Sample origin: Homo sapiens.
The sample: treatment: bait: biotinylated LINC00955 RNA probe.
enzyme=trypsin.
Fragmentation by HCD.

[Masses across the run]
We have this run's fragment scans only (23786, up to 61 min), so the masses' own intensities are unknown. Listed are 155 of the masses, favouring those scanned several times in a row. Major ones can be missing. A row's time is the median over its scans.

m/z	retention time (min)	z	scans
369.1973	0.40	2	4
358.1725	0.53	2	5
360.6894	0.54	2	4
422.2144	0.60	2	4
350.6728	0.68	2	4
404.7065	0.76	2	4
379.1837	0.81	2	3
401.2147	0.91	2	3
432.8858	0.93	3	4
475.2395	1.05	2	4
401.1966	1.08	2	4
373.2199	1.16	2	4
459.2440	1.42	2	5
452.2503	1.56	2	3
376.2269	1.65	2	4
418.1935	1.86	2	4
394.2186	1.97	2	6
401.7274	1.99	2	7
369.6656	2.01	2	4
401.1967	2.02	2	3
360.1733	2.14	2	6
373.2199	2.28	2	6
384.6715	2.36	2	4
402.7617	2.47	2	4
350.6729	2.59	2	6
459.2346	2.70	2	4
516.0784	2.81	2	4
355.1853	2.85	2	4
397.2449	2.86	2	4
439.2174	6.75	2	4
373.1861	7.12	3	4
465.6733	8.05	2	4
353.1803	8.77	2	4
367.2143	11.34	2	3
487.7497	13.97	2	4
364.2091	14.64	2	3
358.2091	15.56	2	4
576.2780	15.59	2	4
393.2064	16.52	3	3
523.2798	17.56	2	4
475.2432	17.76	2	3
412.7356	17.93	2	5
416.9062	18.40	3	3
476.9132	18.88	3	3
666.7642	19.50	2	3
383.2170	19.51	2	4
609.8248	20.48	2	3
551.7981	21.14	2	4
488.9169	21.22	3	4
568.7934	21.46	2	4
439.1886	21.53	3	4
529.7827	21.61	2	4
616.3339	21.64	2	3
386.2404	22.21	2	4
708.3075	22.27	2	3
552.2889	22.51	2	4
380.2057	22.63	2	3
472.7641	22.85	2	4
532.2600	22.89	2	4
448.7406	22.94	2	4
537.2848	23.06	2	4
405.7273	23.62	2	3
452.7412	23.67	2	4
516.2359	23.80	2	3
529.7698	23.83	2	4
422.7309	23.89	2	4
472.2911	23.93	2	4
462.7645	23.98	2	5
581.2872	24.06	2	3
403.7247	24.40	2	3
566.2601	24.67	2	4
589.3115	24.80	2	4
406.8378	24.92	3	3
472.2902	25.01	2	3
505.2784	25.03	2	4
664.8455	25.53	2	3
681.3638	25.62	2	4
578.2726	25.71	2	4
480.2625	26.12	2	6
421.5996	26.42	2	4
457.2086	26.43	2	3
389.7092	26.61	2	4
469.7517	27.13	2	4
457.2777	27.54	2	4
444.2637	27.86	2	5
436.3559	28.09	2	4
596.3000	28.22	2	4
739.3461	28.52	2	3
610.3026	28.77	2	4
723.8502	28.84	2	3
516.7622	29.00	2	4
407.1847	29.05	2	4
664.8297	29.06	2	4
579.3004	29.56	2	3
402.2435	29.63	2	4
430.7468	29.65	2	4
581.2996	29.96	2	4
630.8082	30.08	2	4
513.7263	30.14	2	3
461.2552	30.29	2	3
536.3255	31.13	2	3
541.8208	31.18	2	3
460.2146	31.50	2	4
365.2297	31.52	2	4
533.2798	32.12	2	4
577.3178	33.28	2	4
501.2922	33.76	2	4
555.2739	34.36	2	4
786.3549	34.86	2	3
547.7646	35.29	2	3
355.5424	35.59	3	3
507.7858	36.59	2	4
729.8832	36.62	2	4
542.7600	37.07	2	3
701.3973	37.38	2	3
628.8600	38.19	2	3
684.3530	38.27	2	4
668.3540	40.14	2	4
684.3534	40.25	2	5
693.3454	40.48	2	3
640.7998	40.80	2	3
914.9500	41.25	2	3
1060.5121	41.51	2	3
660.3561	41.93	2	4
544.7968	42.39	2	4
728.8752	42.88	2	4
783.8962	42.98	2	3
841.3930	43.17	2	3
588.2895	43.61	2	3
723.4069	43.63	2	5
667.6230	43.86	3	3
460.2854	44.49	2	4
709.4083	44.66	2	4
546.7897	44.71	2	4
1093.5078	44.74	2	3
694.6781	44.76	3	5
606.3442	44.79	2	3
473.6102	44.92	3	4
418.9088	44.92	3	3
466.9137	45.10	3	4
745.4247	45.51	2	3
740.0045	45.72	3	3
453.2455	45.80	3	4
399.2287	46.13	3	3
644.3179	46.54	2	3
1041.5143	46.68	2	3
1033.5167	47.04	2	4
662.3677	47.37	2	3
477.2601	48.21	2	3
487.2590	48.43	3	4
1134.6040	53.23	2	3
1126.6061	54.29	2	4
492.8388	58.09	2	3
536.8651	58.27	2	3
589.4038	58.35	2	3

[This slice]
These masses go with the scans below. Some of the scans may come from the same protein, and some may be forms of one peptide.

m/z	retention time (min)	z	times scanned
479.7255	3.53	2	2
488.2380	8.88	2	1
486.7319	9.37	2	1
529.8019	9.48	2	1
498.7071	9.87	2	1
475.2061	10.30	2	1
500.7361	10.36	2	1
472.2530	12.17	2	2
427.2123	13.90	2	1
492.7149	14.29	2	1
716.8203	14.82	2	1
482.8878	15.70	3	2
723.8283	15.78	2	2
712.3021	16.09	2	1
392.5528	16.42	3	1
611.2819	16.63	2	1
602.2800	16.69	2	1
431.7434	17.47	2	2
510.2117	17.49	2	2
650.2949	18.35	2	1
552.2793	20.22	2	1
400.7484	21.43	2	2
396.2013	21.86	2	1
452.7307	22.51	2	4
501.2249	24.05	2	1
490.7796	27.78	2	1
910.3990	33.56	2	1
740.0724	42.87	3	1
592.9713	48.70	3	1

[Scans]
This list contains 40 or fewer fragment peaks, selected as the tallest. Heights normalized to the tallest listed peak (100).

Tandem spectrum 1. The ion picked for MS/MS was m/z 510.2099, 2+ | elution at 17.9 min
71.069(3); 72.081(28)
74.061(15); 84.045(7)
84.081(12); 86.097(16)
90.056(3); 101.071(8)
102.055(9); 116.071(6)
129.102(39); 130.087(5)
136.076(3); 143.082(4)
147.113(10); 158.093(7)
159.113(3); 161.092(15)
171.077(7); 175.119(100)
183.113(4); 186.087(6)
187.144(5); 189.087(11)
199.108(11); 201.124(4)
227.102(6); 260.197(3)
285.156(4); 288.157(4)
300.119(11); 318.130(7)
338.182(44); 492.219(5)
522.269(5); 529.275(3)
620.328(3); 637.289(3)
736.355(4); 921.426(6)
Peak annotations:
* 72.081 = imm(V)
* 74.061 = a1+
* 84.045 = imm(E-H2O)
* 102.055 = imm(E)
* 136.076 = imm(Y)
* 158.093 = y1-NH3+
* 161.092 = a2+
* 171.077 = b2-H2O+
* 175.119 = y1+
* 189.087 = b2+
* 300.119 = b3-H2O+
* 318.130 = b3+
* 338.182 = y2+
Peptide: TSEVNC[Trioxidation]YR
Probability: 0.85
Could also be: none found
Source protein: CCHC-type zinc finger nucleic acid binding protein (CNBP, P62633)

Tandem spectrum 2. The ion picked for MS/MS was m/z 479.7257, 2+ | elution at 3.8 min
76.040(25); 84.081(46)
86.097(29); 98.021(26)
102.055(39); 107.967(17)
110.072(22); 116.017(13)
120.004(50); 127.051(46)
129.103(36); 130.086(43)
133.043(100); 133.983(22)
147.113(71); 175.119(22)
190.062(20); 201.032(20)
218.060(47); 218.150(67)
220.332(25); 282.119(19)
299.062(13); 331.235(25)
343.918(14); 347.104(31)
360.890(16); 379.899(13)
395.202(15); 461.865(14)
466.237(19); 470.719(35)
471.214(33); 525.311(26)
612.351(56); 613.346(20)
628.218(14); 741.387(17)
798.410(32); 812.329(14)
Peak annotations:
* 84.081 = imm(K-NH3)
* 86.097 = imm(L/I)
* 102.055 = imm(E)
* 110.072 = imm(H)
* 129.103 = y1-H2O+
* 130.086 = y1-NH3+
* 133.043 = a1+
* 147.113 = y1+
* 190.062 = a2+
* 218.060 = b2+
* 218.150 = y2+
* 282.119 = internal-SGH
* 331.235 = y3+
* 347.104 = b3+
* 395.202 = internal-SGHL
* 470.719 = prec-H2O++
* 471.214 = prec-NH3++
* 525.311 = y5+
* 612.351 = y6+
* 628.218 = b6+
* 741.387 = y7+
* 798.410 = y8+
* 812.329 = b8+
Peptide: C[Carbamidomethyl]GESGHLAK
Probability: 0.99
Could also be: none found
Source protein: CCHC-type zinc finger nucleic acid binding protein (CNBP, P62633)

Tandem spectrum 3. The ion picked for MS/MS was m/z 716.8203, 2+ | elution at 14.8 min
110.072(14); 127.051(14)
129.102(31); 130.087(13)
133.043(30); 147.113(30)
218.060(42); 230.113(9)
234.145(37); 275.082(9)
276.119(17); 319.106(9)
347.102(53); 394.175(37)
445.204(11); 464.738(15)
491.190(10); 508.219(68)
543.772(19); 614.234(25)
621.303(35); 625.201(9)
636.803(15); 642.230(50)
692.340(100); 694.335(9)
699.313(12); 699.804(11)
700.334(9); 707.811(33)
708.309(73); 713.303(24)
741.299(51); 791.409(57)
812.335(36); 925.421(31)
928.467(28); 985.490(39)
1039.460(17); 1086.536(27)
Peak annotations:
* 110.072 = imm(H)
* 129.102 = y1-H2O+
* 130.087 = y1-NH3+
* 133.043 = a1+
* 147.113 = y1+
* 218.060 = b2+
* 234.145 = y2+
* 275.082 = internal-NC[Carbamidomethyl]
* 319.106 = a3+
* 347.102 = b3+
* 394.175 = y3+
* 464.738 = y8++
* 491.190 = y4-NH3+
* 508.219 = y4+
* 543.772 = y10++
* 614.234 = a6+
* 621.303 = y5+
* 636.803 = y12++
* 642.230 = b6+
* 692.340 = y6+
* 707.811 = prec-H2O++
* 708.309 = prec-NH3++
* 713.303 = a7+
* 741.299 = b7+
* 791.409 = y7+
* 812.335 = b8+
* 925.421 = b9+
* 928.467 = y8+
* 985.490 = y9+
* 1039.460 = b10+
* 1086.536 = y10+
Peptide: C[Carbamidomethyl]GETGHVAINC[Carbamidomethyl]SK
Probability: 0.99
Could also be: none found
Source protein: CCHC-type zinc finger nucleic acid binding protein (CNBP, P62633)

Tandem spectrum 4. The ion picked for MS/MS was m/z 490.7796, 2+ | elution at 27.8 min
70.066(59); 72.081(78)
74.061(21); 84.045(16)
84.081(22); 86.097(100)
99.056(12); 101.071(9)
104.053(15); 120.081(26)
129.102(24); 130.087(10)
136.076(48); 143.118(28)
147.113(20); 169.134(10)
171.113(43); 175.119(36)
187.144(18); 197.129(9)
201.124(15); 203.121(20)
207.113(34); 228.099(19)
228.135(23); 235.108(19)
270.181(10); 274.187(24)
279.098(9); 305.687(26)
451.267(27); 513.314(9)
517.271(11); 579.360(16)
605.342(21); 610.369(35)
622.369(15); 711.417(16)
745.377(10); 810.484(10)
Peak annotations:
* 74.061 = imm(T)
* 86.097 = imm(L/I)
* 136.076 = imm(Y)
* 175.119 = y1+
* 228.099 = b3-H2O+
* 451.267 = y3+
* 605.342 = y4-NH3+
* 622.369 = y4+
Peptide: GSTIK[Carbamyl]YLR
Probability: 0.40
Could also be: none found
Source protein: U6 snRNA-associated Sm-like protein LSm4 (LSM4, Q9Y4Z0), if the peptide is right

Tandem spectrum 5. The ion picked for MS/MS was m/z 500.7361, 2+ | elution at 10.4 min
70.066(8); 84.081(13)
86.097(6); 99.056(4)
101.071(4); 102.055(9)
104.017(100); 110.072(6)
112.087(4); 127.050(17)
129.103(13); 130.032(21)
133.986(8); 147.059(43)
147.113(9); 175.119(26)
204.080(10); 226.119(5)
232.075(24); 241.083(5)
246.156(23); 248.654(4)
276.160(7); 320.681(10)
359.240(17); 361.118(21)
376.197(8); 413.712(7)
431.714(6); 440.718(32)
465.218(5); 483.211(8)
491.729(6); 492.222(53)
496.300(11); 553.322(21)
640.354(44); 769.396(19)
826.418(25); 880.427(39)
Peak annotations:
* 86.097 = imm(L/I)
* 102.055 = imm(E)
* 110.072 = imm(H)
* 112.087 = imm(R-NH3)
* 147.059 = a1+
* 175.119 = y1+
* 204.080 = a2+
* 232.075 = b2+
* 246.156 = y2+
* 248.654 = y4++
* 320.681 = y6++
* 359.240 = y3+
* 361.118 = b3+
* 376.197 = y7-H2O++
* 413.712 = y8++
* 491.729 = prec-H2O++
* 492.222 = prec-NH3++
* 496.300 = y4+
* 553.322 = y5+
* 640.354 = y6+
* 769.396 = y7+
* 826.418 = y8+
Peptide: C[Propionamide]GESGHLAR
Probability: 0.90
Could also be: none found
Source protein: CCHC-type zinc finger nucleic acid binding protein (CNBP, P62633)

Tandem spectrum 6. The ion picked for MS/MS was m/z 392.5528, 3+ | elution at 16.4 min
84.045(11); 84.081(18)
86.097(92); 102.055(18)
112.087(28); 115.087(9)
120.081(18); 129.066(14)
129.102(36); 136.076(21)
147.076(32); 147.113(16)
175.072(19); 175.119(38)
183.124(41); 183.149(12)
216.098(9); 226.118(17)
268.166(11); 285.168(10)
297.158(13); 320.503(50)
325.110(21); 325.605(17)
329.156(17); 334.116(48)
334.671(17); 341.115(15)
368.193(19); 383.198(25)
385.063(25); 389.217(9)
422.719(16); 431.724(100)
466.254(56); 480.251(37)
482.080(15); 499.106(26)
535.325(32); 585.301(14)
Peak annotations:
* 84.045 = imm(Q-NH3)
* 84.081 = imm(K-NH3)
* 129.102 = y1-H2O+
* 136.076 = imm(Y)
* 147.076 = a2+
* 147.113 = y1+
* 175.072 = b2+
* 268.166 = y4++
* 535.325 = y4+
Peptide: SSPQAAVPYKK
Probability: 0.90
Could also be: none found
Source protein: Activity-dependent neuroprotector homeobox protein (ADNP, Q9H2P0)

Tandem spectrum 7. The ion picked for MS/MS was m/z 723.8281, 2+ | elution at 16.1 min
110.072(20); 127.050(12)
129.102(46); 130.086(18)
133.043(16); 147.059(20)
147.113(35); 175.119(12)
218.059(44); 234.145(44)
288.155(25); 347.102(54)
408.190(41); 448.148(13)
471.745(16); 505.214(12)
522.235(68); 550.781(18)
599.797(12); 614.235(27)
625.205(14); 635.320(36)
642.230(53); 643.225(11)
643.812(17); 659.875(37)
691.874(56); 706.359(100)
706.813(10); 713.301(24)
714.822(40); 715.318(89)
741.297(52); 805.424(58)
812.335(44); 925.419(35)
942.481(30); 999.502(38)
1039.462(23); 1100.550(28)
Against scan 3, the neutral mass is about 14.02 Da heavier. Recurring here: scan 3's b3+, b6+, b7+, b8+, b9+, b10+, y1+ and y2+. Shifted by that mass: that scan's y3+ to 408.190, y4+ to 522.235, y5+ to 635.320, y6+ to 706.359, y7+ to 805.424.
Peak annotations:
* 110.072 = imm(H)
* 129.102 = y1-H2O+
* 130.086 = y1-NH3+
* 133.043 = a1+
* 147.113 = y1+
* 218.059 = b2+
* 234.145 = y2+
* 347.102 = b3+
* 408.190 = y3+
* 448.148 = b4+
* 471.745 = y8++
* 522.235 = y4+
* 550.781 = y10++
* 614.235 = a6+
* 635.320 = y5+
* 642.230 = b6+
* 643.812 = y12++
* 706.359 = y6+
* 713.301 = a7+
* 714.822 = prec-H2O++
* 715.318 = prec-NH3++
* 741.297 = b7+
* 805.424 = y7+
* 812.335 = b8+
* 925.419 = b9+
* 942.481 = y8+
* 999.502 = y9+
* 1039.462 = b10+
* 1100.550 = y10+
Peptide: C[Carbamidomethyl]GETGHVAINC[Propionamide]SK
Probability: 0.90
Could also be: none found
Source protein: CCHC-type zinc finger nucleic acid binding protein (CNBP, P62633)

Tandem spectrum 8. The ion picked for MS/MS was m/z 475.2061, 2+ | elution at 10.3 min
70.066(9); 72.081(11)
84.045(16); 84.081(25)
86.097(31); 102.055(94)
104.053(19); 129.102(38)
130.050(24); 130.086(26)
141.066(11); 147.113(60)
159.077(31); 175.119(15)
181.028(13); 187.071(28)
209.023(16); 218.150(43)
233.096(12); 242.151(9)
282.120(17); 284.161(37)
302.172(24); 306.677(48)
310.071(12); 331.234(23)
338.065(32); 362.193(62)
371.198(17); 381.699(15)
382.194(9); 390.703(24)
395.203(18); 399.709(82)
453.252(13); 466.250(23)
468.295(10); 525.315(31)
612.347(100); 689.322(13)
Compared with scan 2, this peptide measures about 9.04 Da lighter. Shared peaks include that scan's y1+, y2+, y3+, y5+ and y6+. Moved by the same mass: scan 2's b2+ to 209.023, b3+ to 338.065.
Peak annotations:
* 84.045 = imm(E-H2O)
* 84.081 = imm(K-NH3)
* 86.097 = imm(L/I)
* 102.055 = imm(E)
* 129.102 = y1-H2O+
* 130.086 = y1-NH3+
* 147.113 = y1+
* 159.077 = internal-GE-CO
* 181.028 = a2+
* 187.071 = internal-GE
* 209.023 = b2+
* 218.150 = y2+
* 282.120 = internal-SGH
* 306.677 = y6++
* 310.071 = a3+
* 331.234 = y3+
* 338.065 = b3+
* 362.193 = y7-H2O++
* 371.198 = y7++
* 390.703 = y8-H2O++
* 395.203 = internal-SGHL
* 399.709 = y8++
* 468.295 = y4+
* 525.315 = y5+
* 612.347 = y6+
Peptide: C[Trioxidation]GESGHLAK
Probability: 0.90
Could also be: none found
Source protein: CCHC-type zinc finger nucleic acid binding protein (CNBP, P62633)

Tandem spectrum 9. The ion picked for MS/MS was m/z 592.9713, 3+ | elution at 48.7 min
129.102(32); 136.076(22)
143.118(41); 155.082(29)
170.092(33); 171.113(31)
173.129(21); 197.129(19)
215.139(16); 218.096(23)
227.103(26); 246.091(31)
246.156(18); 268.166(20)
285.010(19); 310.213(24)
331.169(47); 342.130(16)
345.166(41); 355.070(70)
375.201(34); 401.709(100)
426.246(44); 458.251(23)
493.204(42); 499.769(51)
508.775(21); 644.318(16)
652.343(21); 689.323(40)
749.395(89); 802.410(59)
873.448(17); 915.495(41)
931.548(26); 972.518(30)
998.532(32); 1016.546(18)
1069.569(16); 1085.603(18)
Peak annotations:
* 218.096 = a2+
* 246.091 = b2+
* 375.201 = y7++
* 426.246 = y4+
* 652.343 = y6+
* 749.395 = y7+
Peptide: NMSPDEIKIPPEPPGR
Probability: 0.90
Could also be: none found
Source protein: SAP30-binding protein (SAP30BP, Q9UHR5)

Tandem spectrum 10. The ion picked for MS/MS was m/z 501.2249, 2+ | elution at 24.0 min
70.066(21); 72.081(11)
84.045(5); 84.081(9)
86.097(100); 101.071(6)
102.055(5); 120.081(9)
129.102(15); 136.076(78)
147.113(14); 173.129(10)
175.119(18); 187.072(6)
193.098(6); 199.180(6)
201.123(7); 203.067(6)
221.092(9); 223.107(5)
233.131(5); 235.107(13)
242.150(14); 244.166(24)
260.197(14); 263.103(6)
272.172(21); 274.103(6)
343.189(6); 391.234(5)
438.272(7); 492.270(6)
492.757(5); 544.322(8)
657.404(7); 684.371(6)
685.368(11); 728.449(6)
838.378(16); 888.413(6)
Peak annotations:
* 70.066 = imm(P)
* 84.045 = imm(E-H2O)
* 84.081 = imm(K-NH3)
* 102.055 = imm(E)
* 120.081 = imm(F)
* 129.102 = y1-H2O+
* 136.076 = imm(Y)
* 147.113 = y1+
* 193.098 = a2+
* 221.092 = b2+
* 244.166 = y2+
* 391.234 = y3+
* 838.378 = y7+
Peptide: YGETC[Carbamidomethyl]FPK
Probability: 0.99
Could also be: none found
Source protein: Zinc finger protein 24 (ZNF24, P17028)

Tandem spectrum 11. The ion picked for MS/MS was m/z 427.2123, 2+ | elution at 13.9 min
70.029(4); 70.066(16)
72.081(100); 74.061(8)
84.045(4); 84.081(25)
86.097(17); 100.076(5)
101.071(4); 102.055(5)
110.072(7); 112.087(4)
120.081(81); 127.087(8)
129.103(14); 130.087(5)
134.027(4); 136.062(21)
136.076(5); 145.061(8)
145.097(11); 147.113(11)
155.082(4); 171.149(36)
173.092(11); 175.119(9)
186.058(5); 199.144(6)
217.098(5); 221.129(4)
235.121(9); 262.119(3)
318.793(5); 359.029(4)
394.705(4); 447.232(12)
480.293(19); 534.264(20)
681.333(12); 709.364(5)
Peak annotations:
* 74.061 = imm(T)
* 112.087 = imm(R-NH3)
* 120.081 = imm(F)
* 145.097 = a2+
* 155.082 = b2-H2O+
* 173.092 = b2+
* 175.119 = y1+
* 447.232 = y5+
* 534.264 = y6+
* 681.333 = y7+
Peptide: ATFSGSAGR
Probability: 0.99
Could also be: none found
Source protein: Insulin receptor substrate 2 (IRS2, Q9Y4H2)

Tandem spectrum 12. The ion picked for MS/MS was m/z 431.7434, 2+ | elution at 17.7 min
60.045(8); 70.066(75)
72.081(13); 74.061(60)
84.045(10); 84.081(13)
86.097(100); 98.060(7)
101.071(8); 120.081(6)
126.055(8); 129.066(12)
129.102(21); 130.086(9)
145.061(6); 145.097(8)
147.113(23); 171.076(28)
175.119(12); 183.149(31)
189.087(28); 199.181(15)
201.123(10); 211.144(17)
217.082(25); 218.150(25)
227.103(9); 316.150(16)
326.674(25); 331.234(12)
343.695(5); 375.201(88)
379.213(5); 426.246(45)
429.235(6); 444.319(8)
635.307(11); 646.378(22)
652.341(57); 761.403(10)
Compared with scan 9, the neutral mass is about 914.42 Da lighter. Shared peaks include scan 9's y4+, y6+ and y7++.
Peak annotations:
* 70.066 = imm(P)
* 84.045 = imm(E-H2O)
* 86.097 = imm(L/I)
* 175.119 = y1+
* 183.149 = a2+
* 211.144 = b2+
* 227.103 = internal-PE
* 326.674 = y6++
* 375.201 = y7++
* 426.246 = y4+
* 652.341 = y6+
Peptide: IPPEPPGR
Probability: 0.95
Could also be: none found
Source protein: SAP30-binding protein (SAP30BP, Q9UHR5)

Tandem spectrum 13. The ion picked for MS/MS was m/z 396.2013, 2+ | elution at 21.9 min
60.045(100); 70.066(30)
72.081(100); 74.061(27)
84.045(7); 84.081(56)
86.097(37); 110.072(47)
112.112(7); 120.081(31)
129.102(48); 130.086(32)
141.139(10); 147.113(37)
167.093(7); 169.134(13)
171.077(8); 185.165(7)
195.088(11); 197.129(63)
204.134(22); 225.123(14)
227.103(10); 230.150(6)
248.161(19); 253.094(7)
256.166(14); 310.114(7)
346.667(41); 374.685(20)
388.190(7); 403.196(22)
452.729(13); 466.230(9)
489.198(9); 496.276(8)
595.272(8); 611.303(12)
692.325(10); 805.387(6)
Peak annotations:
* 70.066 = imm(P)
* 72.081 = imm(V)
* 84.045 = imm(E-H2O)
* 84.081 = imm(K-NH3)
* 120.081 = imm(F)
* 129.102 = y1-H2O+
* 130.086 = y1-NH3+
* 147.113 = y1+
* 169.134 = a2+
* 197.129 = b2+
* 204.134 = y2+
* 227.103 = internal-PE
* 346.667 = y6++
* 466.230 = y4+
* 489.198 = internal-PEFD
* 595.272 = y5+
* 692.325 = y6+
Peptide: VPEFDGK
Probability: 0.99
Could also be: none found
Source protein: [Pyruvate dehydrogenase [acetyl-transferring]]-phosphatase 1, mitochondrial (PDP1, Q9P0J1)

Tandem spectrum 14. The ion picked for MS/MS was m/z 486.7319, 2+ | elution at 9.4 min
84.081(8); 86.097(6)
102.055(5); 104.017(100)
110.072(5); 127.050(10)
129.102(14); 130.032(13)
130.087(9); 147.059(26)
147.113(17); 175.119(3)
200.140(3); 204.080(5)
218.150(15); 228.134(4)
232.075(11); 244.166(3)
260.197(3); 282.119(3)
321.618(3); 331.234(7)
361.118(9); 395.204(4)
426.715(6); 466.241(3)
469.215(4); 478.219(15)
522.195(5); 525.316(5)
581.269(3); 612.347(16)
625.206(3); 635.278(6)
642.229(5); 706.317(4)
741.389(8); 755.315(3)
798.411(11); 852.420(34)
Compared with scan 2, this peptide measures about 14.01 Da heavier. The peaks in common include scan 2's y1+, y2+, y3+, y5+, y6+, y7+ and y8+. Shifted by that mass: scan 2's b2+ to 232.075, b3+ to 361.118, b6+ to 642.229.
Peak annotations:
* 84.081 = imm(K-NH3)
* 86.097 = imm(L/I)
* 102.055 = imm(E)
* 110.072 = imm(H)
* 129.102 = y1-H2O+
* 130.087 = y1-NH3+
* 147.059 = a1+
* 147.113 = y1+
* 200.140 = y2-H2O+
* 204.080 = a2+
* 218.150 = y2+
* 232.075 = b2+
* 282.119 = internal-SGH
* 321.618 = b6++
* 331.234 = y3+
* 361.118 = b3+
* 395.204 = internal-SGHL
* 478.219 = prec-NH3++
* 525.316 = y5+
* 612.347 = y6+
* 642.229 = b6+
* 741.389 = y7+
* 755.315 = b7+
* 798.411 = y8+
Peptide: C[Propionamide]GESGHLAK
Probability: 0.90
Could also be: none found
Source protein: CCHC-type zinc finger nucleic acid binding protein (CNBP, P62633)

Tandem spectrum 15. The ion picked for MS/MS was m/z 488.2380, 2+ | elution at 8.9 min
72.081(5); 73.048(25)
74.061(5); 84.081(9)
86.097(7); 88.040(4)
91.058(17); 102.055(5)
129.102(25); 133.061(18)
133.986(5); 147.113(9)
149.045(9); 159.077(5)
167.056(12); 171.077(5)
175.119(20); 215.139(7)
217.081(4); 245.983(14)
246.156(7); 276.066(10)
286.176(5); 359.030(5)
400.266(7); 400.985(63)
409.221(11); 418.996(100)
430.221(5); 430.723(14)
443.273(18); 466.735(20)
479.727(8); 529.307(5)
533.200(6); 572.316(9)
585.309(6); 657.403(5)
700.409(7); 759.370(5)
Peak annotations:
* 84.081 = imm(K-NH3)
* 88.040 = a1+
* 102.055 = imm(E)
* 175.119 = y1+
* 276.066 = b2+
* 430.723 = y6++
* 443.273 = y3+
* 479.727 = prec-NH3++
* 533.200 = b4+
* 572.316 = y4+
* 700.409 = y5+
Peptide: DC[Carbamidomethyl]KEPK[Carbamyl]R
Probability: 0.85
Could also be: none found
Source protein: CCHC-type zinc finger nucleic acid binding protein (CNBP, P62633)

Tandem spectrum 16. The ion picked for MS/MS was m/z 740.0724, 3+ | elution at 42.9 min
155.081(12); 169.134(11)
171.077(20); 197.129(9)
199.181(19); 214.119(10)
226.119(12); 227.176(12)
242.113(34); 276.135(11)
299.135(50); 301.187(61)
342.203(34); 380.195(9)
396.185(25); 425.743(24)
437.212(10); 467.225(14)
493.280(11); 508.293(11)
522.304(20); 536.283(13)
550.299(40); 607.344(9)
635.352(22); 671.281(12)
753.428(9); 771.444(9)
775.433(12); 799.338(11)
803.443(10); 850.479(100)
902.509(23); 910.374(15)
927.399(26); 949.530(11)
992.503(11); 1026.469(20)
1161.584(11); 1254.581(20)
Peak annotations:
* 155.081 = internal-GP
* 169.134 = internal-PV-CO
* 171.077 = b2+
* 197.129 = internal-PV
* 214.119 = a3+
* 226.119 = internal-AGP
* 242.113 = b3+
* 299.135 = b4+
* 301.187 = y3+
* 380.195 = internal-PGPGA
* 396.185 = b5+
* 425.743 = y10++
* 437.212 = internal-PGAGGP
* 467.225 = b6+
* 493.280 = internal-PGLPGA
* 753.428 = y9+
* 850.479 = y10+
Peptide: [Acetyl]-AGAGPAPGLPGAGGPVVPGPGAGIPGK
Probability: 0.90
Could also be: none found
Source protein: RNA-binding protein 42 (RBM42, Q9BTD8)
Probable co-eluting peptide: LLDLVQQSC[Carbamidomethyl]NYK [z=2] - b2+ 227.176, b3+ 342.203, y5+ 671.281, y6+ 799.338, y7+ 927.399, y8+ 1026.469, y10+ 1254.581

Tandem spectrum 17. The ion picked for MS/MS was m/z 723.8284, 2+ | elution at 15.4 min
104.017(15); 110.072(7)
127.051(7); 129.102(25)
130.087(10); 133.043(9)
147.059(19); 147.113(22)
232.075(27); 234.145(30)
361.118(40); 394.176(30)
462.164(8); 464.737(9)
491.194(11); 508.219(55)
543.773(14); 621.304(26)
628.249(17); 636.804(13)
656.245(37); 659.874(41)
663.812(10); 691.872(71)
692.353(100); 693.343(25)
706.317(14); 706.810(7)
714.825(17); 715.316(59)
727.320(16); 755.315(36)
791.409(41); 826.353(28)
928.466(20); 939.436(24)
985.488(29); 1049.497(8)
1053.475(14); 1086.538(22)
Against scan 3, the neutral mass is about 14.02 Da heavier. Shared peaks include scan 3's y5+, y7+, y8+, y8++, y9+, y10+, y10++ and y12++. Shifted by that mass: scan 3's b2+ to 232.075, b3+ to 361.118, b6+ to 656.245, b7+ to 755.315, b8+ to 826.353.
Peak annotations:
* 110.072 = imm(H)
* 129.102 = y1-H2O+
* 130.087 = y1-NH3+
* 133.043 = imm(C(cam))
* 147.059 = a1+
* 147.113 = y1+
* 232.075 = b2+
* 234.145 = y2+
* 361.118 = b3+
* 394.176 = y3+
* 462.164 = b4+
* 464.737 = y8++
* 491.194 = y4-NH3+
* 508.219 = y4+
* 543.773 = y10++
* 621.304 = y5+
* 628.249 = a6+
* 636.804 = y12++
* 656.245 = b6+
* 714.825 = prec-H2O++
* 715.316 = prec-NH3++
* 727.320 = a7+
* 755.315 = b7+
* 791.409 = y7+
* 826.353 = b8+
* 928.466 = y8+
* 939.436 = b9+
* 985.488 = y9+
* 1053.475 = b10+
* 1086.538 = y10+
Peptide: C[Propionamide]GETGHVAINC[Carbamidomethyl]SK
Probability: 0.90
Could also be: none found
Source protein: CCHC-type zinc finger nucleic acid binding protein (CNBP, P62633)

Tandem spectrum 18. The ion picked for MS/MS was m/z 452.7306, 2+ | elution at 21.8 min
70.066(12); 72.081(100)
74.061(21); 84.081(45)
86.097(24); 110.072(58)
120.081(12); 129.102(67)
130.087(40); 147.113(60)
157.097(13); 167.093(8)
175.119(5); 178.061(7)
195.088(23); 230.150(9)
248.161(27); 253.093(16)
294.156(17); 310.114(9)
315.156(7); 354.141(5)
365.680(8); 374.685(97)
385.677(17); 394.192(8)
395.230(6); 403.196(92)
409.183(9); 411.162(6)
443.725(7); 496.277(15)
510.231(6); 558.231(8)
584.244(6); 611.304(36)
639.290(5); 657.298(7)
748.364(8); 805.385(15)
Peak annotations: no assignments
Peptide: no confident match

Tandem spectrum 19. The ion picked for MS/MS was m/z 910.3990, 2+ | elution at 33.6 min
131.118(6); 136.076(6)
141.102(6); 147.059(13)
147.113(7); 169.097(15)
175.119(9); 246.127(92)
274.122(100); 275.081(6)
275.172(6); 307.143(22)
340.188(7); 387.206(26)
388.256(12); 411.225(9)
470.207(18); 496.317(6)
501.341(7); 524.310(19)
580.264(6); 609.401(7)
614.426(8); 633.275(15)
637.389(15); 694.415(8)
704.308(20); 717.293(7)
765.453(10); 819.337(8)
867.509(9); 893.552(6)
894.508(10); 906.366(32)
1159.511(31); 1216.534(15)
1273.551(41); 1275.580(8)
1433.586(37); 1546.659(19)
Peak annotations:
* 136.076 = imm(Y)
* 147.059 = a1+
* 147.113 = y1+
* 246.127 = a2+
* 274.122 = b2+
* 275.081 = internal-C[Carbamidomethyl]GG
* 307.143 = y2+
* 387.206 = b3+
* 470.207 = y3+
* 580.264 = y10++
* 633.275 = y4+
* 704.308 = y5+
* 717.293 = y13++
* 819.337 = y6+
* 906.366 = y7+
* 1159.511 = y10+
* 1216.534 = y11+
* 1273.551 = y12+
* 1433.586 = y13+
* 1546.659 = y14+
Peptide: C[Propionamide]VIC[Carbamidomethyl]GGPGVSDAYYC[Carbamidomethyl]K
Probability: 0.75
Could also be: none found
Source protein: PHD finger-like domain-containing protein 5A (PHF5A, Q7RTV0), if the peptide is right

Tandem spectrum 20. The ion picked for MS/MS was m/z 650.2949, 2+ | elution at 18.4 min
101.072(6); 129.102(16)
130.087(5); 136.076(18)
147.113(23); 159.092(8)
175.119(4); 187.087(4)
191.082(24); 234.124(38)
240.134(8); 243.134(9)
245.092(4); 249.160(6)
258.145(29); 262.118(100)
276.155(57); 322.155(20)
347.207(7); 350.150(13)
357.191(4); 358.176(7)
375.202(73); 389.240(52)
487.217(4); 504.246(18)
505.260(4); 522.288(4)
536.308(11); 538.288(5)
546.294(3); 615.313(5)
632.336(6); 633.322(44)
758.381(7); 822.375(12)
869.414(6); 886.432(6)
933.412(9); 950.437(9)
Peak annotations:
* 101.072 = imm(Q)
* 129.102 = y1-H2O+
* 130.087 = y1-NH3+
* 136.076 = imm(Y)
* 147.113 = y1+
* 159.092 = imm(W)
* 322.155 = a2+
* 350.150 = b2+
* 758.381 = y7-CH4SO+
* 822.375 = y7+
* 886.432 = y8-CH4SO+
* 933.412 = y8-NH3+
* 950.437 = y8+
Peptide: YWQSNM[Oxidation]NNVK
Probability: 0.90
Could also be: none found
Source protein: pre-mRNA 3' end processing protein WDR33 (WDR33, Q9C0J8)

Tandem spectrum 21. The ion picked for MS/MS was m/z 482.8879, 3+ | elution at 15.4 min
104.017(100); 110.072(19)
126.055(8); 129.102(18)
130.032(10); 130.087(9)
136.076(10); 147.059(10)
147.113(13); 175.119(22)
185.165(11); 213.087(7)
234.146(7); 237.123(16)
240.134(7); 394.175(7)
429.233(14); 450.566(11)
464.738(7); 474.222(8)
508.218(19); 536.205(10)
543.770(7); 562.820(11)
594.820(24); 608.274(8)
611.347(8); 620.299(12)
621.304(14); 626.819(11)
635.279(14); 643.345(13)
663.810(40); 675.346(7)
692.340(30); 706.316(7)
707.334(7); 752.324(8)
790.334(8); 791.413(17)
The same neutral mass as scan 17, in a different charge state and at about the same time. Shared peaks include scan 17's y1+, y2+, y3+, y4+, y5+, y7+, y8++ and y10++.
Peak annotations:
* 110.072 = imm(H)
* 129.102 = y1-H2O+
* 130.087 = y1-NH3+
* 147.059 = a1+
* 147.113 = y1+
* 234.146 = y2+
* 394.175 = y3+
* 464.738 = y8++
* 508.218 = y4+
* 543.770 = y10++
* 621.304 = y5+
* 692.340 = y6+
* 791.413 = y7+
Peptide: C[Propionamide]GETGHVAINC[Carbamidomethyl]SK
Probability: 0.70
Could also be: none found
Source protein: CCHC-type zinc finger nucleic acid binding protein (CNBP, P62633), if the peptide is right

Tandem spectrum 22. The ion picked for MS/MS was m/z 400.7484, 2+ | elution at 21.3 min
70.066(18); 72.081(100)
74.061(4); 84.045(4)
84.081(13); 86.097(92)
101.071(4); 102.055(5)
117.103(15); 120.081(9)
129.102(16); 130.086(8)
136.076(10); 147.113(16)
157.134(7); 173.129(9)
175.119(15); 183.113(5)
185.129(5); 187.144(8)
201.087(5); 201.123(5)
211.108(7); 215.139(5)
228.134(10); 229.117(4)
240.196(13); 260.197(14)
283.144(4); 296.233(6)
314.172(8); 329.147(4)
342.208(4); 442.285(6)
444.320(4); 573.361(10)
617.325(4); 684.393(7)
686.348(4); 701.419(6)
Peak annotations:
* 72.081 = imm(V)
* 84.045 = imm(E-H2O)
* 84.081 = imm(K-NH3)
* 86.097 = imm(L/I)
* 101.071 = imm(Q)
* 102.055 = imm(E)
* 129.102 = y1-H2O+
* 130.086 = y1-NH3+
* 147.113 = y1+
* 157.134 = internal-AI-CO
* 185.129 = internal-AI
* 201.087 = internal-EA
* 211.108 = b2-NH3+
* 228.134 = b2+
* 260.197 = y2+
* 314.172 = internal-EAI
* 329.147 = internal-QEA
* 342.208 = y6-H2O++
* 444.320 = y4+
* 573.361 = y5+
* 684.393 = y6-NH3+
* 701.419 = y6+
Peptide: VQEAILK
Probability: 0.99
Could also be: none found
Source protein: Zinc finger and BTB domain-containing protein 14 (ZBTB14, O43829)

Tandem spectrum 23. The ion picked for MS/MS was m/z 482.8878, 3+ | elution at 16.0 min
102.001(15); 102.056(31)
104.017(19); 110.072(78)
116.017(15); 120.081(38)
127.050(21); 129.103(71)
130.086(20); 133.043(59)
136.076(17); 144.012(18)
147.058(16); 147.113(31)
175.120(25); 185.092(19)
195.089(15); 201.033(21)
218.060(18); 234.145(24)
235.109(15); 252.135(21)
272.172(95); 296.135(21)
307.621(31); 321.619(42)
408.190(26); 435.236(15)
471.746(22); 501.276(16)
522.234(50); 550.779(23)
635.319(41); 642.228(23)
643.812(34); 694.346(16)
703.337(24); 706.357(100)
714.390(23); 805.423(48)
The same neutral mass as scan 7, at another charge and at about the same time. The peaks in common include that scan's y3+, y4+, y5+, y6+, y7+, y8++, y10++ and y12++.
Peak annotations:
* 102.056 = imm(E)
* 110.072 = imm(H)
* 129.103 = y1-H2O+
* 130.086 = y1-NH3+
* 133.043 = a1+
* 147.113 = y1+
* 195.089 = internal-GH
* 218.060 = b2+
* 234.145 = y2+
* 296.135 = internal-TGH
* 321.619 = b6++
* 408.190 = y3+
* 471.746 = y8++
* 522.234 = y4+
* 550.779 = y10++
* 635.319 = y5+
* 642.228 = b6+
* 643.812 = y12++
* 706.357 = y6+
* 805.423 = y7+
Peptide: C[Carbamidomethyl]GETGHVAINC[Propionamide]SK
Probability: 0.90
Could also be: none found
Source protein: CCHC-type zinc finger nucleic acid binding protein (CNBP, P62633)

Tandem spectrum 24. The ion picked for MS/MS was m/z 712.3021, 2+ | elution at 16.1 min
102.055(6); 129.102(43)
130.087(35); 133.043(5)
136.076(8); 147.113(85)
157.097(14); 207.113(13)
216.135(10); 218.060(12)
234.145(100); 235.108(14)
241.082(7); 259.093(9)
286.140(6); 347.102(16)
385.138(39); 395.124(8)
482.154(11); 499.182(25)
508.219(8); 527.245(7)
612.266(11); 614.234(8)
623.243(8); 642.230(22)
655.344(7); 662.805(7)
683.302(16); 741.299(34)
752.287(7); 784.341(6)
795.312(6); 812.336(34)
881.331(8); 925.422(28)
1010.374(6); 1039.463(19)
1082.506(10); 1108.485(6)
Compared with scan 3, this peptide measures about 9.04 Da lighter. Recurring here: that scan's b3+, b6+, b7+, b8+, b9+, b10+, y1+ and y2+. Moved by the same mass: that scan's y3+ to 385.138, y4+ to 499.182, y5+ to 612.266, y6+ to 683.302.
Peak annotations:
* 102.055 = imm(E)
* 129.102 = y1-H2O+
* 130.087 = y1-NH3+
* 133.043 = a1+
* 147.113 = y1+
* 216.135 = y2-H2O+
* 218.060 = b2+
* 234.145 = y2+
* 347.102 = b3+
* 385.138 = y3+
* 482.154 = y4-NH3+
* 499.182 = y4+
* 612.266 = y5+
* 614.234 = a6+
* 642.230 = b6+
* 683.302 = y6+
* 741.299 = b7+
* 784.341 = a8+
* 812.336 = b8+
* 925.422 = b9+
* 1039.463 = b10+
Peptide: C[Carbamidomethyl]GETGHVAINC[Trioxidation]SK
Probability: 0.90
Could also be: none found
Source protein: CCHC-type zinc finger nucleic acid binding protein (CNBP, P62633)

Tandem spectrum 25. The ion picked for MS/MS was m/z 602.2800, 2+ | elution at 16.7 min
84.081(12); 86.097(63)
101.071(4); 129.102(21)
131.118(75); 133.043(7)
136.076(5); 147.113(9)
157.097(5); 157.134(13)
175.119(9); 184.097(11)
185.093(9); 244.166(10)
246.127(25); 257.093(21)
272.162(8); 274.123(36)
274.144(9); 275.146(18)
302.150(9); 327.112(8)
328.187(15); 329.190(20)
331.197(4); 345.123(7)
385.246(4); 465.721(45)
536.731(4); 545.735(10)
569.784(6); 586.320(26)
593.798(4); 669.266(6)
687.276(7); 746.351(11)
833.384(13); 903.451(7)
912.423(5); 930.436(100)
Peak annotations:
* 84.081 = imm(K-NH3)
* 86.097 = imm(L/I)
* 129.102 = y1-H2O+
* 133.043 = imm(C(cam))
* 147.113 = y1+
* 157.097 = internal-PS-CO
* 185.093 = internal-PS
* 244.166 = y2+
* 246.127 = a2+
* 274.123 = b2+
* 327.112 = internal-C[Carbamidomethyl]PS-H2O
* 331.197 = y3+
* 345.123 = internal-C[Carbamidomethyl]PS
* 465.721 = y9++
* 536.731 = y10-H2O++
* 545.735 = y10++
* 586.320 = y6+
* 746.351 = y7+
* 833.384 = y8+
* 912.423 = y9-H2O+
* 930.436 = y9+
Peptide: LC[Carbamidomethyl]PSC[Carbamidomethyl]PASSPK
Probability: 0.99
Could also be: none found
Source protein: Insulin receptor substrate 2 (IRS2, Q9Y4H2)

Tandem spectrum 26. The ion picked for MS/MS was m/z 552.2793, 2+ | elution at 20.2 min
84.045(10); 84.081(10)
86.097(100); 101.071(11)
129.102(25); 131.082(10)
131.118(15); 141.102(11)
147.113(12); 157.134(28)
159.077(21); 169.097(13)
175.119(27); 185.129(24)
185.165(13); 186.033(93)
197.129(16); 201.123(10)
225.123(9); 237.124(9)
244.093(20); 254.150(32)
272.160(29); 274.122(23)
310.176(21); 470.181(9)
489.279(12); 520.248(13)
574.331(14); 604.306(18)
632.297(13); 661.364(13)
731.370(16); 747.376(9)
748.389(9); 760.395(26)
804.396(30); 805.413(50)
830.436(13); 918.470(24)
Peak annotations:
* 84.045 = imm(E-H2O)
* 84.081 = imm(K-NH3)
* 86.097 = imm(L/I)
* 129.102 = y1-H2O+
* 147.113 = y1+
* 274.122 = b2+
* 632.297 = y7+
* 731.370 = y8+
* 830.436 = y9+
Peptide: IC[Carbamidomethyl]VVGENGAGK
Probability: 0.90
Could also be: none found
Source protein: ATP-binding cassette sub-family F member 3 (ABCF3, Q9NUQ8)

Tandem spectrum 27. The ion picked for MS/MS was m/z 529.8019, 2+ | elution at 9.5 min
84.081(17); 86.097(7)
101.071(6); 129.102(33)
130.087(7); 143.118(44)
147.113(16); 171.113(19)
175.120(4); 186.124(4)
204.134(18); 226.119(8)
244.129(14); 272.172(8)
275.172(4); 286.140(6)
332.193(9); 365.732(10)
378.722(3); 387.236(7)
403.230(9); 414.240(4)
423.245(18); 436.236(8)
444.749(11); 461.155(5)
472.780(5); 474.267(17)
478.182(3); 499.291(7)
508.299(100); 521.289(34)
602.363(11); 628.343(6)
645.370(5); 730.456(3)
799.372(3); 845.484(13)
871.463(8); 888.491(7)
Peak annotations:
* 84.081 = imm(K-NH3)
* 86.097 = imm(L/I)
* 101.071 = imm(Q)
* 129.102 = y1-H2O+
* 130.087 = y1-NH3+
* 147.113 = y1+
* 186.124 = y2-H2O+
* 204.134 = y2+
* 275.172 = y3+
* 499.291 = b4+
* 521.289 = prec-NH3++
Peptide: KQLEREAGK
Probability: 0.85
Could also be: none found
Source protein: Probable tubulin polyglutamylase TTLL9 (TTLL9, Q3SXZ7)

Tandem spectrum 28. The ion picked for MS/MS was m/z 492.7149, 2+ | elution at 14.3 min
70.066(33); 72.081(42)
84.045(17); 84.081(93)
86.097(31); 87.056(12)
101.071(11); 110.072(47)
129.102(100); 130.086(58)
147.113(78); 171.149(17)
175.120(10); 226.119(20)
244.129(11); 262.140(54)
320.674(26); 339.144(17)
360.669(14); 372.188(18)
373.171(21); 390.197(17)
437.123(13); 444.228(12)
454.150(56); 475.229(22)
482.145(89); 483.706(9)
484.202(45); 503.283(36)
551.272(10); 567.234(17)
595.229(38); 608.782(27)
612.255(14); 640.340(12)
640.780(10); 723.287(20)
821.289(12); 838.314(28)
Peak annotations:
* 84.045 = imm(Q-NH3)
* 84.081 = imm(K-NH3)
* 86.097 = imm(L/I)
* 87.056 = imm(N)
* 101.071 = imm(Q)
* 110.072 = imm(H)
* 129.102 = y1-H2O+
* 130.086 = y1-NH3+
* 147.113 = y1+
* 244.129 = y2-H2O+
* 262.140 = y2+
* 320.674 = y5++
* 372.188 = y3-H2O+
* 373.171 = y3-NH3+
* 390.197 = y3+
* 454.150 = a4+
* 482.145 = b4+
* 483.706 = prec-H2O++
* 484.202 = prec-NH3++
* 503.283 = y4+
* 567.234 = a5+
* 595.229 = b5+
* 640.340 = y5+
* 723.287 = b6+
* 821.289 = b7-NH3+
* 838.314 = b7+
Peptide: C[Pyro-carbamidomethyl]SNHLQDK
Probability: 0.70
Could also be: none found
Source protein: SAP30-binding protein (SAP30BP, Q9UHR5), if the peptide is right

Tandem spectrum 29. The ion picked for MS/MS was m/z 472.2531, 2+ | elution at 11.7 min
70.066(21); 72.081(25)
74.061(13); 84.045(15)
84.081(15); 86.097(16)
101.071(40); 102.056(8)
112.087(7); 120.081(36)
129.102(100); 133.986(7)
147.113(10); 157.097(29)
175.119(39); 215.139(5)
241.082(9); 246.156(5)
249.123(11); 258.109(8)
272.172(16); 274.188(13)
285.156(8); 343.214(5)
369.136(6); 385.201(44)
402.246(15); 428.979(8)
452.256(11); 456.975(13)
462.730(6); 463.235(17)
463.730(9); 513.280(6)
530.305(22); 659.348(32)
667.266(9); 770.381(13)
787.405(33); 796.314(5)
Peak annotations:
* 72.081 = imm(V)
* 84.045 = imm(E-H2O)
* 101.071 = imm(Q)
* 102.056 = imm(E)
* 112.087 = imm(R-NH3)
* 129.102 = a2+
* 157.097 = b2+
* 175.119 = y1+
* 258.109 = internal-QE
* 274.188 = y2+
* 285.156 = b3+
* 385.201 = y6-H2O++
* 402.246 = y3+
* 513.280 = y4-NH3+
* 530.305 = y4+
* 659.348 = y5+
* 770.381 = y6-NH3+
* 787.405 = y6+
Peptide: GVQEQQVR
Probability: 0.99
Could also be: none found
Source protein: Zinc finger and SCAN domain-containing protein 26 (ZSCAN26, Q16670)

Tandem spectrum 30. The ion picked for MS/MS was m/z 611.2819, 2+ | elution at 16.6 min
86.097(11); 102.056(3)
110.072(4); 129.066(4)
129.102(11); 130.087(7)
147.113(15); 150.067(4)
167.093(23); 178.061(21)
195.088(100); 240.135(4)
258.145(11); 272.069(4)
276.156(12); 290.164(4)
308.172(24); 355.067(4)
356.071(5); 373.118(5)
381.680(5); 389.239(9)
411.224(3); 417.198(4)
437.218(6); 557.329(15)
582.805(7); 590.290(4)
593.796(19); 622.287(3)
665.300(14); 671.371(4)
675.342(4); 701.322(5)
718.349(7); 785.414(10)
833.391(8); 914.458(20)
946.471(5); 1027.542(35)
Peak annotations:
* 86.097 = imm(L/I)
* 102.056 = a1+
* 272.069 = b2-H2O+
* 373.118 = b3-H2O+
* 590.290 = y4+
* 701.322 = y5-NH3+
* 718.349 = y5+
* 914.458 = y7-H2O+
Peptide: EC[Carbamidomethyl]TIQEK[Carbamyl]DR
Probability: 0.35
Could also be: none found
Source protein: PHD finger-like domain-containing protein 5A (PHF5A, Q7RTV0), if the peptide is right

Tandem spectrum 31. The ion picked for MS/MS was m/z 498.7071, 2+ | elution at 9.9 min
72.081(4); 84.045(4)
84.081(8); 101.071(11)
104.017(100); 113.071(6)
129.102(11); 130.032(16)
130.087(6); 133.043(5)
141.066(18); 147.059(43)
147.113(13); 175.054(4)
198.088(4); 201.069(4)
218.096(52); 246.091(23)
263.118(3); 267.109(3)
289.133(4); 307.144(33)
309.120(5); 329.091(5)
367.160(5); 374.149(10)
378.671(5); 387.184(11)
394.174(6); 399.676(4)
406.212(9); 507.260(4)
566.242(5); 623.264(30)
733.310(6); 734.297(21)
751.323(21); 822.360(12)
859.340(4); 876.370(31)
Peak annotations:
* 72.081 = imm(V)
* 84.045 = imm(Q-NH3)
* 84.081 = imm(K-NH3)
* 101.071 = imm(Q)
* 129.102 = y1-H2O+
* 130.087 = y1-NH3+
* 133.043 = imm(C(cam))
* 147.059 = a1+
* 147.113 = y1+
* 218.096 = a2+
* 246.091 = b2+
* 289.133 = y2-H2O+
* 307.144 = y2+
* 374.149 = b3+
* 406.212 = y3+
* 566.242 = y4+
* 623.264 = y5+
* 734.297 = y6-NH3+
* 751.323 = y6+
* 822.360 = y7+
Peptide: C[Propionamide]AQGC[Carbamidomethyl]VC[Carbamidomethyl]K
Probability: 0.90
Could also be: none found
Source protein: Metallothionein-1E (MT1E, P04732) (or a close relative)

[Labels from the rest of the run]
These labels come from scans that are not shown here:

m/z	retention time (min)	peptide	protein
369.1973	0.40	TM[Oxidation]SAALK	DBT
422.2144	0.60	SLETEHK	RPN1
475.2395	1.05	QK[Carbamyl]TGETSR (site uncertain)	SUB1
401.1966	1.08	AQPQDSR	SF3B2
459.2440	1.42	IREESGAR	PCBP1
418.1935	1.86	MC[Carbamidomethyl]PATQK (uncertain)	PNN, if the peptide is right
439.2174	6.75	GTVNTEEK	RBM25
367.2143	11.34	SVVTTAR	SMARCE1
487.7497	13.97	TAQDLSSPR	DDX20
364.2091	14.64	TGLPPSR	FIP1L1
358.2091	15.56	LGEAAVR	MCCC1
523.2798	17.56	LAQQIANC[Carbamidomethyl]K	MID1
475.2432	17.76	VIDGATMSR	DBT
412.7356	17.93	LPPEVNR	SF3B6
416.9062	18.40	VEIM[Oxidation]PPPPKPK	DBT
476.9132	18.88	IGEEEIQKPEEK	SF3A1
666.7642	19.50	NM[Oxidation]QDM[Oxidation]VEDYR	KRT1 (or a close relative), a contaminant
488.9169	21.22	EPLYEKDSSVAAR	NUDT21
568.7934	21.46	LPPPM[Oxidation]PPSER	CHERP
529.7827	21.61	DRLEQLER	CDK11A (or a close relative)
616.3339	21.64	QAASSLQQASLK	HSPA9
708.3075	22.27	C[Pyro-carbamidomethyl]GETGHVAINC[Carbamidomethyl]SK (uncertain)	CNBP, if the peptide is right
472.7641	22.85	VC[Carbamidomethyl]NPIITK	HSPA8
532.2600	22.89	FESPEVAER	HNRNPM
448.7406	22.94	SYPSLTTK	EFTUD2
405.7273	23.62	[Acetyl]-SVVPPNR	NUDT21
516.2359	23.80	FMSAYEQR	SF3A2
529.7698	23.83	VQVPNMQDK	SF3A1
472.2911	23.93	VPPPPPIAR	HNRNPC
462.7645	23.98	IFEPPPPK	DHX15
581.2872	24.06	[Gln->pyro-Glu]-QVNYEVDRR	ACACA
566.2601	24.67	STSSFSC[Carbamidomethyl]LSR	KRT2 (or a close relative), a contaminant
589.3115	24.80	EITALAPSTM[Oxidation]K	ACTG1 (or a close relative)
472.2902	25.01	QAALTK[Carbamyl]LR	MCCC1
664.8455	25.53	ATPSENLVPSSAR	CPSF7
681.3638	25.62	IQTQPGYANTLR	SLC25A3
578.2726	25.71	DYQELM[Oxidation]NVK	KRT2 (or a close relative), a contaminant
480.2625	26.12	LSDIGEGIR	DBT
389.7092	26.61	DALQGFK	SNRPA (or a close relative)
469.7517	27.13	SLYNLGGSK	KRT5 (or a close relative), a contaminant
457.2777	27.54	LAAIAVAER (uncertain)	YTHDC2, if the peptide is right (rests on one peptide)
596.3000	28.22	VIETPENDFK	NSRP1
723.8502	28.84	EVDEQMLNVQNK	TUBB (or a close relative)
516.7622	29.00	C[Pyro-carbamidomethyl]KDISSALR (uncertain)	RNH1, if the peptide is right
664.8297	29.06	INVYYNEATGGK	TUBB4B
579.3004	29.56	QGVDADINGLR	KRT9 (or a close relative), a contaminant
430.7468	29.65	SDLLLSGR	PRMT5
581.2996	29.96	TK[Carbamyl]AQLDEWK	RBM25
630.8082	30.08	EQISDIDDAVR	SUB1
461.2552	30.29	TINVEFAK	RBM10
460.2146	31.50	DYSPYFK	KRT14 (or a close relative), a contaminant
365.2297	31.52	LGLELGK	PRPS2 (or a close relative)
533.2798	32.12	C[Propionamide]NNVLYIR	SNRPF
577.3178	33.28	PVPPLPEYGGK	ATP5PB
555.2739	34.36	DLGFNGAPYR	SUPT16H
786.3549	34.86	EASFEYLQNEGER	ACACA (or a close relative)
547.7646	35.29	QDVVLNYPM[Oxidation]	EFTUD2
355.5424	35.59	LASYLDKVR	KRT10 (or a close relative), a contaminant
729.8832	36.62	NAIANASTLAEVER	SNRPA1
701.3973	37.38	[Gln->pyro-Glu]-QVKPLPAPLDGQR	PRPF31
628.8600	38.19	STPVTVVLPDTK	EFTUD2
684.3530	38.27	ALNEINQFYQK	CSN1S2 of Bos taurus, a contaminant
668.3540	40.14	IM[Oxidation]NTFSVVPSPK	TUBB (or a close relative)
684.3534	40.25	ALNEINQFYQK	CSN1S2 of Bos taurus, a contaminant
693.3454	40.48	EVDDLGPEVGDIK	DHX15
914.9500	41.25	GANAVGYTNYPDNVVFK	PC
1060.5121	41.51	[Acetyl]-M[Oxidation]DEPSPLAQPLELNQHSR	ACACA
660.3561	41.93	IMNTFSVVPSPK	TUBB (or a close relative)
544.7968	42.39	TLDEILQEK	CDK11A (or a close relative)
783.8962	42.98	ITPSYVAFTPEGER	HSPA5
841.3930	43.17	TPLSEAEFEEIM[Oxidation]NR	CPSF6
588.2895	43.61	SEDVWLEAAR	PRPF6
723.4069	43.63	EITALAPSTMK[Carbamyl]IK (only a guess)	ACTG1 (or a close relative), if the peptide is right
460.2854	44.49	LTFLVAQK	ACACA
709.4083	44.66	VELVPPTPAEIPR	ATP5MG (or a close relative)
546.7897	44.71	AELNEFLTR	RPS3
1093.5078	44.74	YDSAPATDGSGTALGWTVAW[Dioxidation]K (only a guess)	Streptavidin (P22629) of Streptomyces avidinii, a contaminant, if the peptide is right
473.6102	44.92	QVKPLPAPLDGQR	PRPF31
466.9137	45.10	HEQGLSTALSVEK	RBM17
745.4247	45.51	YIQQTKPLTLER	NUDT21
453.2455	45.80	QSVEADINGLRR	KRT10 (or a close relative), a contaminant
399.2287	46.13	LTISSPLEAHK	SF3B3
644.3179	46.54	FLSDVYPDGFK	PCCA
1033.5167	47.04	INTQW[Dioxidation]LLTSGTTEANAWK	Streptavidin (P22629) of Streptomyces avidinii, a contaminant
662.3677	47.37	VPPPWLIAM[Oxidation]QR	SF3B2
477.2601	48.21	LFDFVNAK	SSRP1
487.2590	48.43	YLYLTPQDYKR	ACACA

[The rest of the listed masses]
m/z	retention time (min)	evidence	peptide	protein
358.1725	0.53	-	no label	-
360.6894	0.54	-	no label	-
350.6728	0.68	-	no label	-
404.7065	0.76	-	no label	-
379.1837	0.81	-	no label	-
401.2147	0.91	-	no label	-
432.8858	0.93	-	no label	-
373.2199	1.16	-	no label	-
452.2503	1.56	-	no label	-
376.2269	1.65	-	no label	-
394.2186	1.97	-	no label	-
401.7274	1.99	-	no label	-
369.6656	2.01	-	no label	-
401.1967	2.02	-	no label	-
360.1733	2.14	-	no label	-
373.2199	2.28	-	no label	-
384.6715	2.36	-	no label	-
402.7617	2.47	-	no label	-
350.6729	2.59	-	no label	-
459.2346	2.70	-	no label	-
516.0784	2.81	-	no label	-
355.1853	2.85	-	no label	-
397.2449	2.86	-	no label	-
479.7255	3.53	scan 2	C[Carbamidomethyl]GESGHLAK	CNBP
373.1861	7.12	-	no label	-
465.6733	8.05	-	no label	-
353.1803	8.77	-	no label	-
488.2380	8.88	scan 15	DC[Carbamidomethyl]KEPK[Carbamyl]R	CNBP
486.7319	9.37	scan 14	C[Propionamide]GESGHLAK	CNBP
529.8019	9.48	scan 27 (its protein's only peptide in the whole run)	KQLEREAGK	TTLL9 (rests on one peptide)
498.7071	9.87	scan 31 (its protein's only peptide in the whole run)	C[Propionamide]AQGC[Carbamidomethyl]VC[Carbamidomethyl]K	MT1E (or a close relative) (rests on one peptide)
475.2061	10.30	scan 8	C[Trioxidation]GESGHLAK	CNBP
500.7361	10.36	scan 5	C[Propionamide]GESGHLAR	CNBP
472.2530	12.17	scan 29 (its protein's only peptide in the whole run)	GVQEQQVR	ZSCAN26 (rests on one peptide)
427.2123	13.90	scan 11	ATFSGSAGR	IRS2
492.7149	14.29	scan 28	C[Pyro-carbamidomethyl]SNHLQDK (uncertain)	SAP30BP, if the peptide is right
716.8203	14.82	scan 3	C[Carbamidomethyl]GETGHVAINC[Carbamidomethyl]SK	CNBP
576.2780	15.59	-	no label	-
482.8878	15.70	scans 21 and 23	C[Carbamidomethyl]GETGHVAINC[Propionamide]SK	CNBP
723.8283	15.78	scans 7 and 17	C[Carbamidomethyl]GETGHVAINC[Propionamide]SK	CNBP
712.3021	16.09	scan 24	C[Carbamidomethyl]GETGHVAINC[Trioxidation]SK	CNBP
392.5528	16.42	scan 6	SSPQAAVPYKK	ADNP
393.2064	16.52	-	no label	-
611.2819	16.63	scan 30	EC[Carbamidomethyl]TIQEK[Carbamyl]DR (only a guess)	PHF5A, if the peptide is right
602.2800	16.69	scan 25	LC[Carbamidomethyl]PSC[Carbamidomethyl]PASSPK	IRS2
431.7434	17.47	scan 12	IPPEPPGR	SAP30BP
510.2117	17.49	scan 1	TSEVNC[Trioxidation]YR	CNBP
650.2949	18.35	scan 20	YWQSNM[Oxidation]NNVK	WDR33
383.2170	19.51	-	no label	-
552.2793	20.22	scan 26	IC[Carbamidomethyl]VVGENGAGK	ABCF3
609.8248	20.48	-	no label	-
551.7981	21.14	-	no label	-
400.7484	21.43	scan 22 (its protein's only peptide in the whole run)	VQEAILK	ZBTB14 (rests on one peptide)
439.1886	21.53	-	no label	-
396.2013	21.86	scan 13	VPEFDGK	PDP1
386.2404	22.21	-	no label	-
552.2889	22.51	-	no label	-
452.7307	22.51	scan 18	no label	-
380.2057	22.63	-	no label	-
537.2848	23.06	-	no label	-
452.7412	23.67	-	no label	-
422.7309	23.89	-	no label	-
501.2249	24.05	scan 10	YGETC[Carbamidomethyl]FPK	ZNF24
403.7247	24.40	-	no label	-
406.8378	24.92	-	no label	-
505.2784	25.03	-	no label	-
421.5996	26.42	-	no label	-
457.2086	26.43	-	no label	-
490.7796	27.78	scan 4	GSTIK[Carbamyl]YLR (only a guess)	LSM4, if the peptide is right
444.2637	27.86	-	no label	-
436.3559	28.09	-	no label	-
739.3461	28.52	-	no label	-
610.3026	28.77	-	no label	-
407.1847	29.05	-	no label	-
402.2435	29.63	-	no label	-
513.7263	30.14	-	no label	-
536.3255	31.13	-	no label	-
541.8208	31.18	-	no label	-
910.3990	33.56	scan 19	C[Propionamide]VIC[Carbamidomethyl]GGPGVSDAYYC[Carbamidomethyl]K (uncertain)	PHF5A, if the peptide is right
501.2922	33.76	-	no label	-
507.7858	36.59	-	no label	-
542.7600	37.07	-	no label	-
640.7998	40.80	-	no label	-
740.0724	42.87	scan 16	[Acetyl]-AGAGPAPGLPGAGGPVVPGPGAGIPGK	RBM42
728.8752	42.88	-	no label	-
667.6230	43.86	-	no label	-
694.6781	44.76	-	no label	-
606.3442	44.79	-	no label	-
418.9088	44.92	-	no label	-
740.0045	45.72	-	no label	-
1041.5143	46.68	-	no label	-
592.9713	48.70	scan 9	NMSPDEIKIPPEPPGR	SAP30BP
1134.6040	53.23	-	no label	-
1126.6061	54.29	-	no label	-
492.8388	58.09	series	probably a PEG-type polymer or detergent, one of a series with steps of C2H4O	-
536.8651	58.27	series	probably a PEG-type polymer or detergent, one of a series with steps of C2H4O	-
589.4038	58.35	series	probably a PEG-type polymer or detergent, one of a series with steps of C2H4O	-

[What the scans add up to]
- Scans 1, 2, 3, 5, 7, 8, 14, 15, 17, 23 and 24: 5 peptides of CCHC-type zinc finger nucleic acid binding protein (CNBP, P62633). These scans cover residues 57-65, 86-92 and 140-169 of its 177 residues. Scan 21 may belong here too.
- Scans 9 and 12: 2 peptides of SAP30-binding protein (SAP30BP, Q9UHR5). These scans cover residues 111-126 of its 308 residues. Scan 28 may belong here too.
- Scans 11 and 25: 2 peptides of Insulin receptor substrate 2 (IRS2, Q9Y4H2). These scans cover residues 603-622 of its 1338 residues.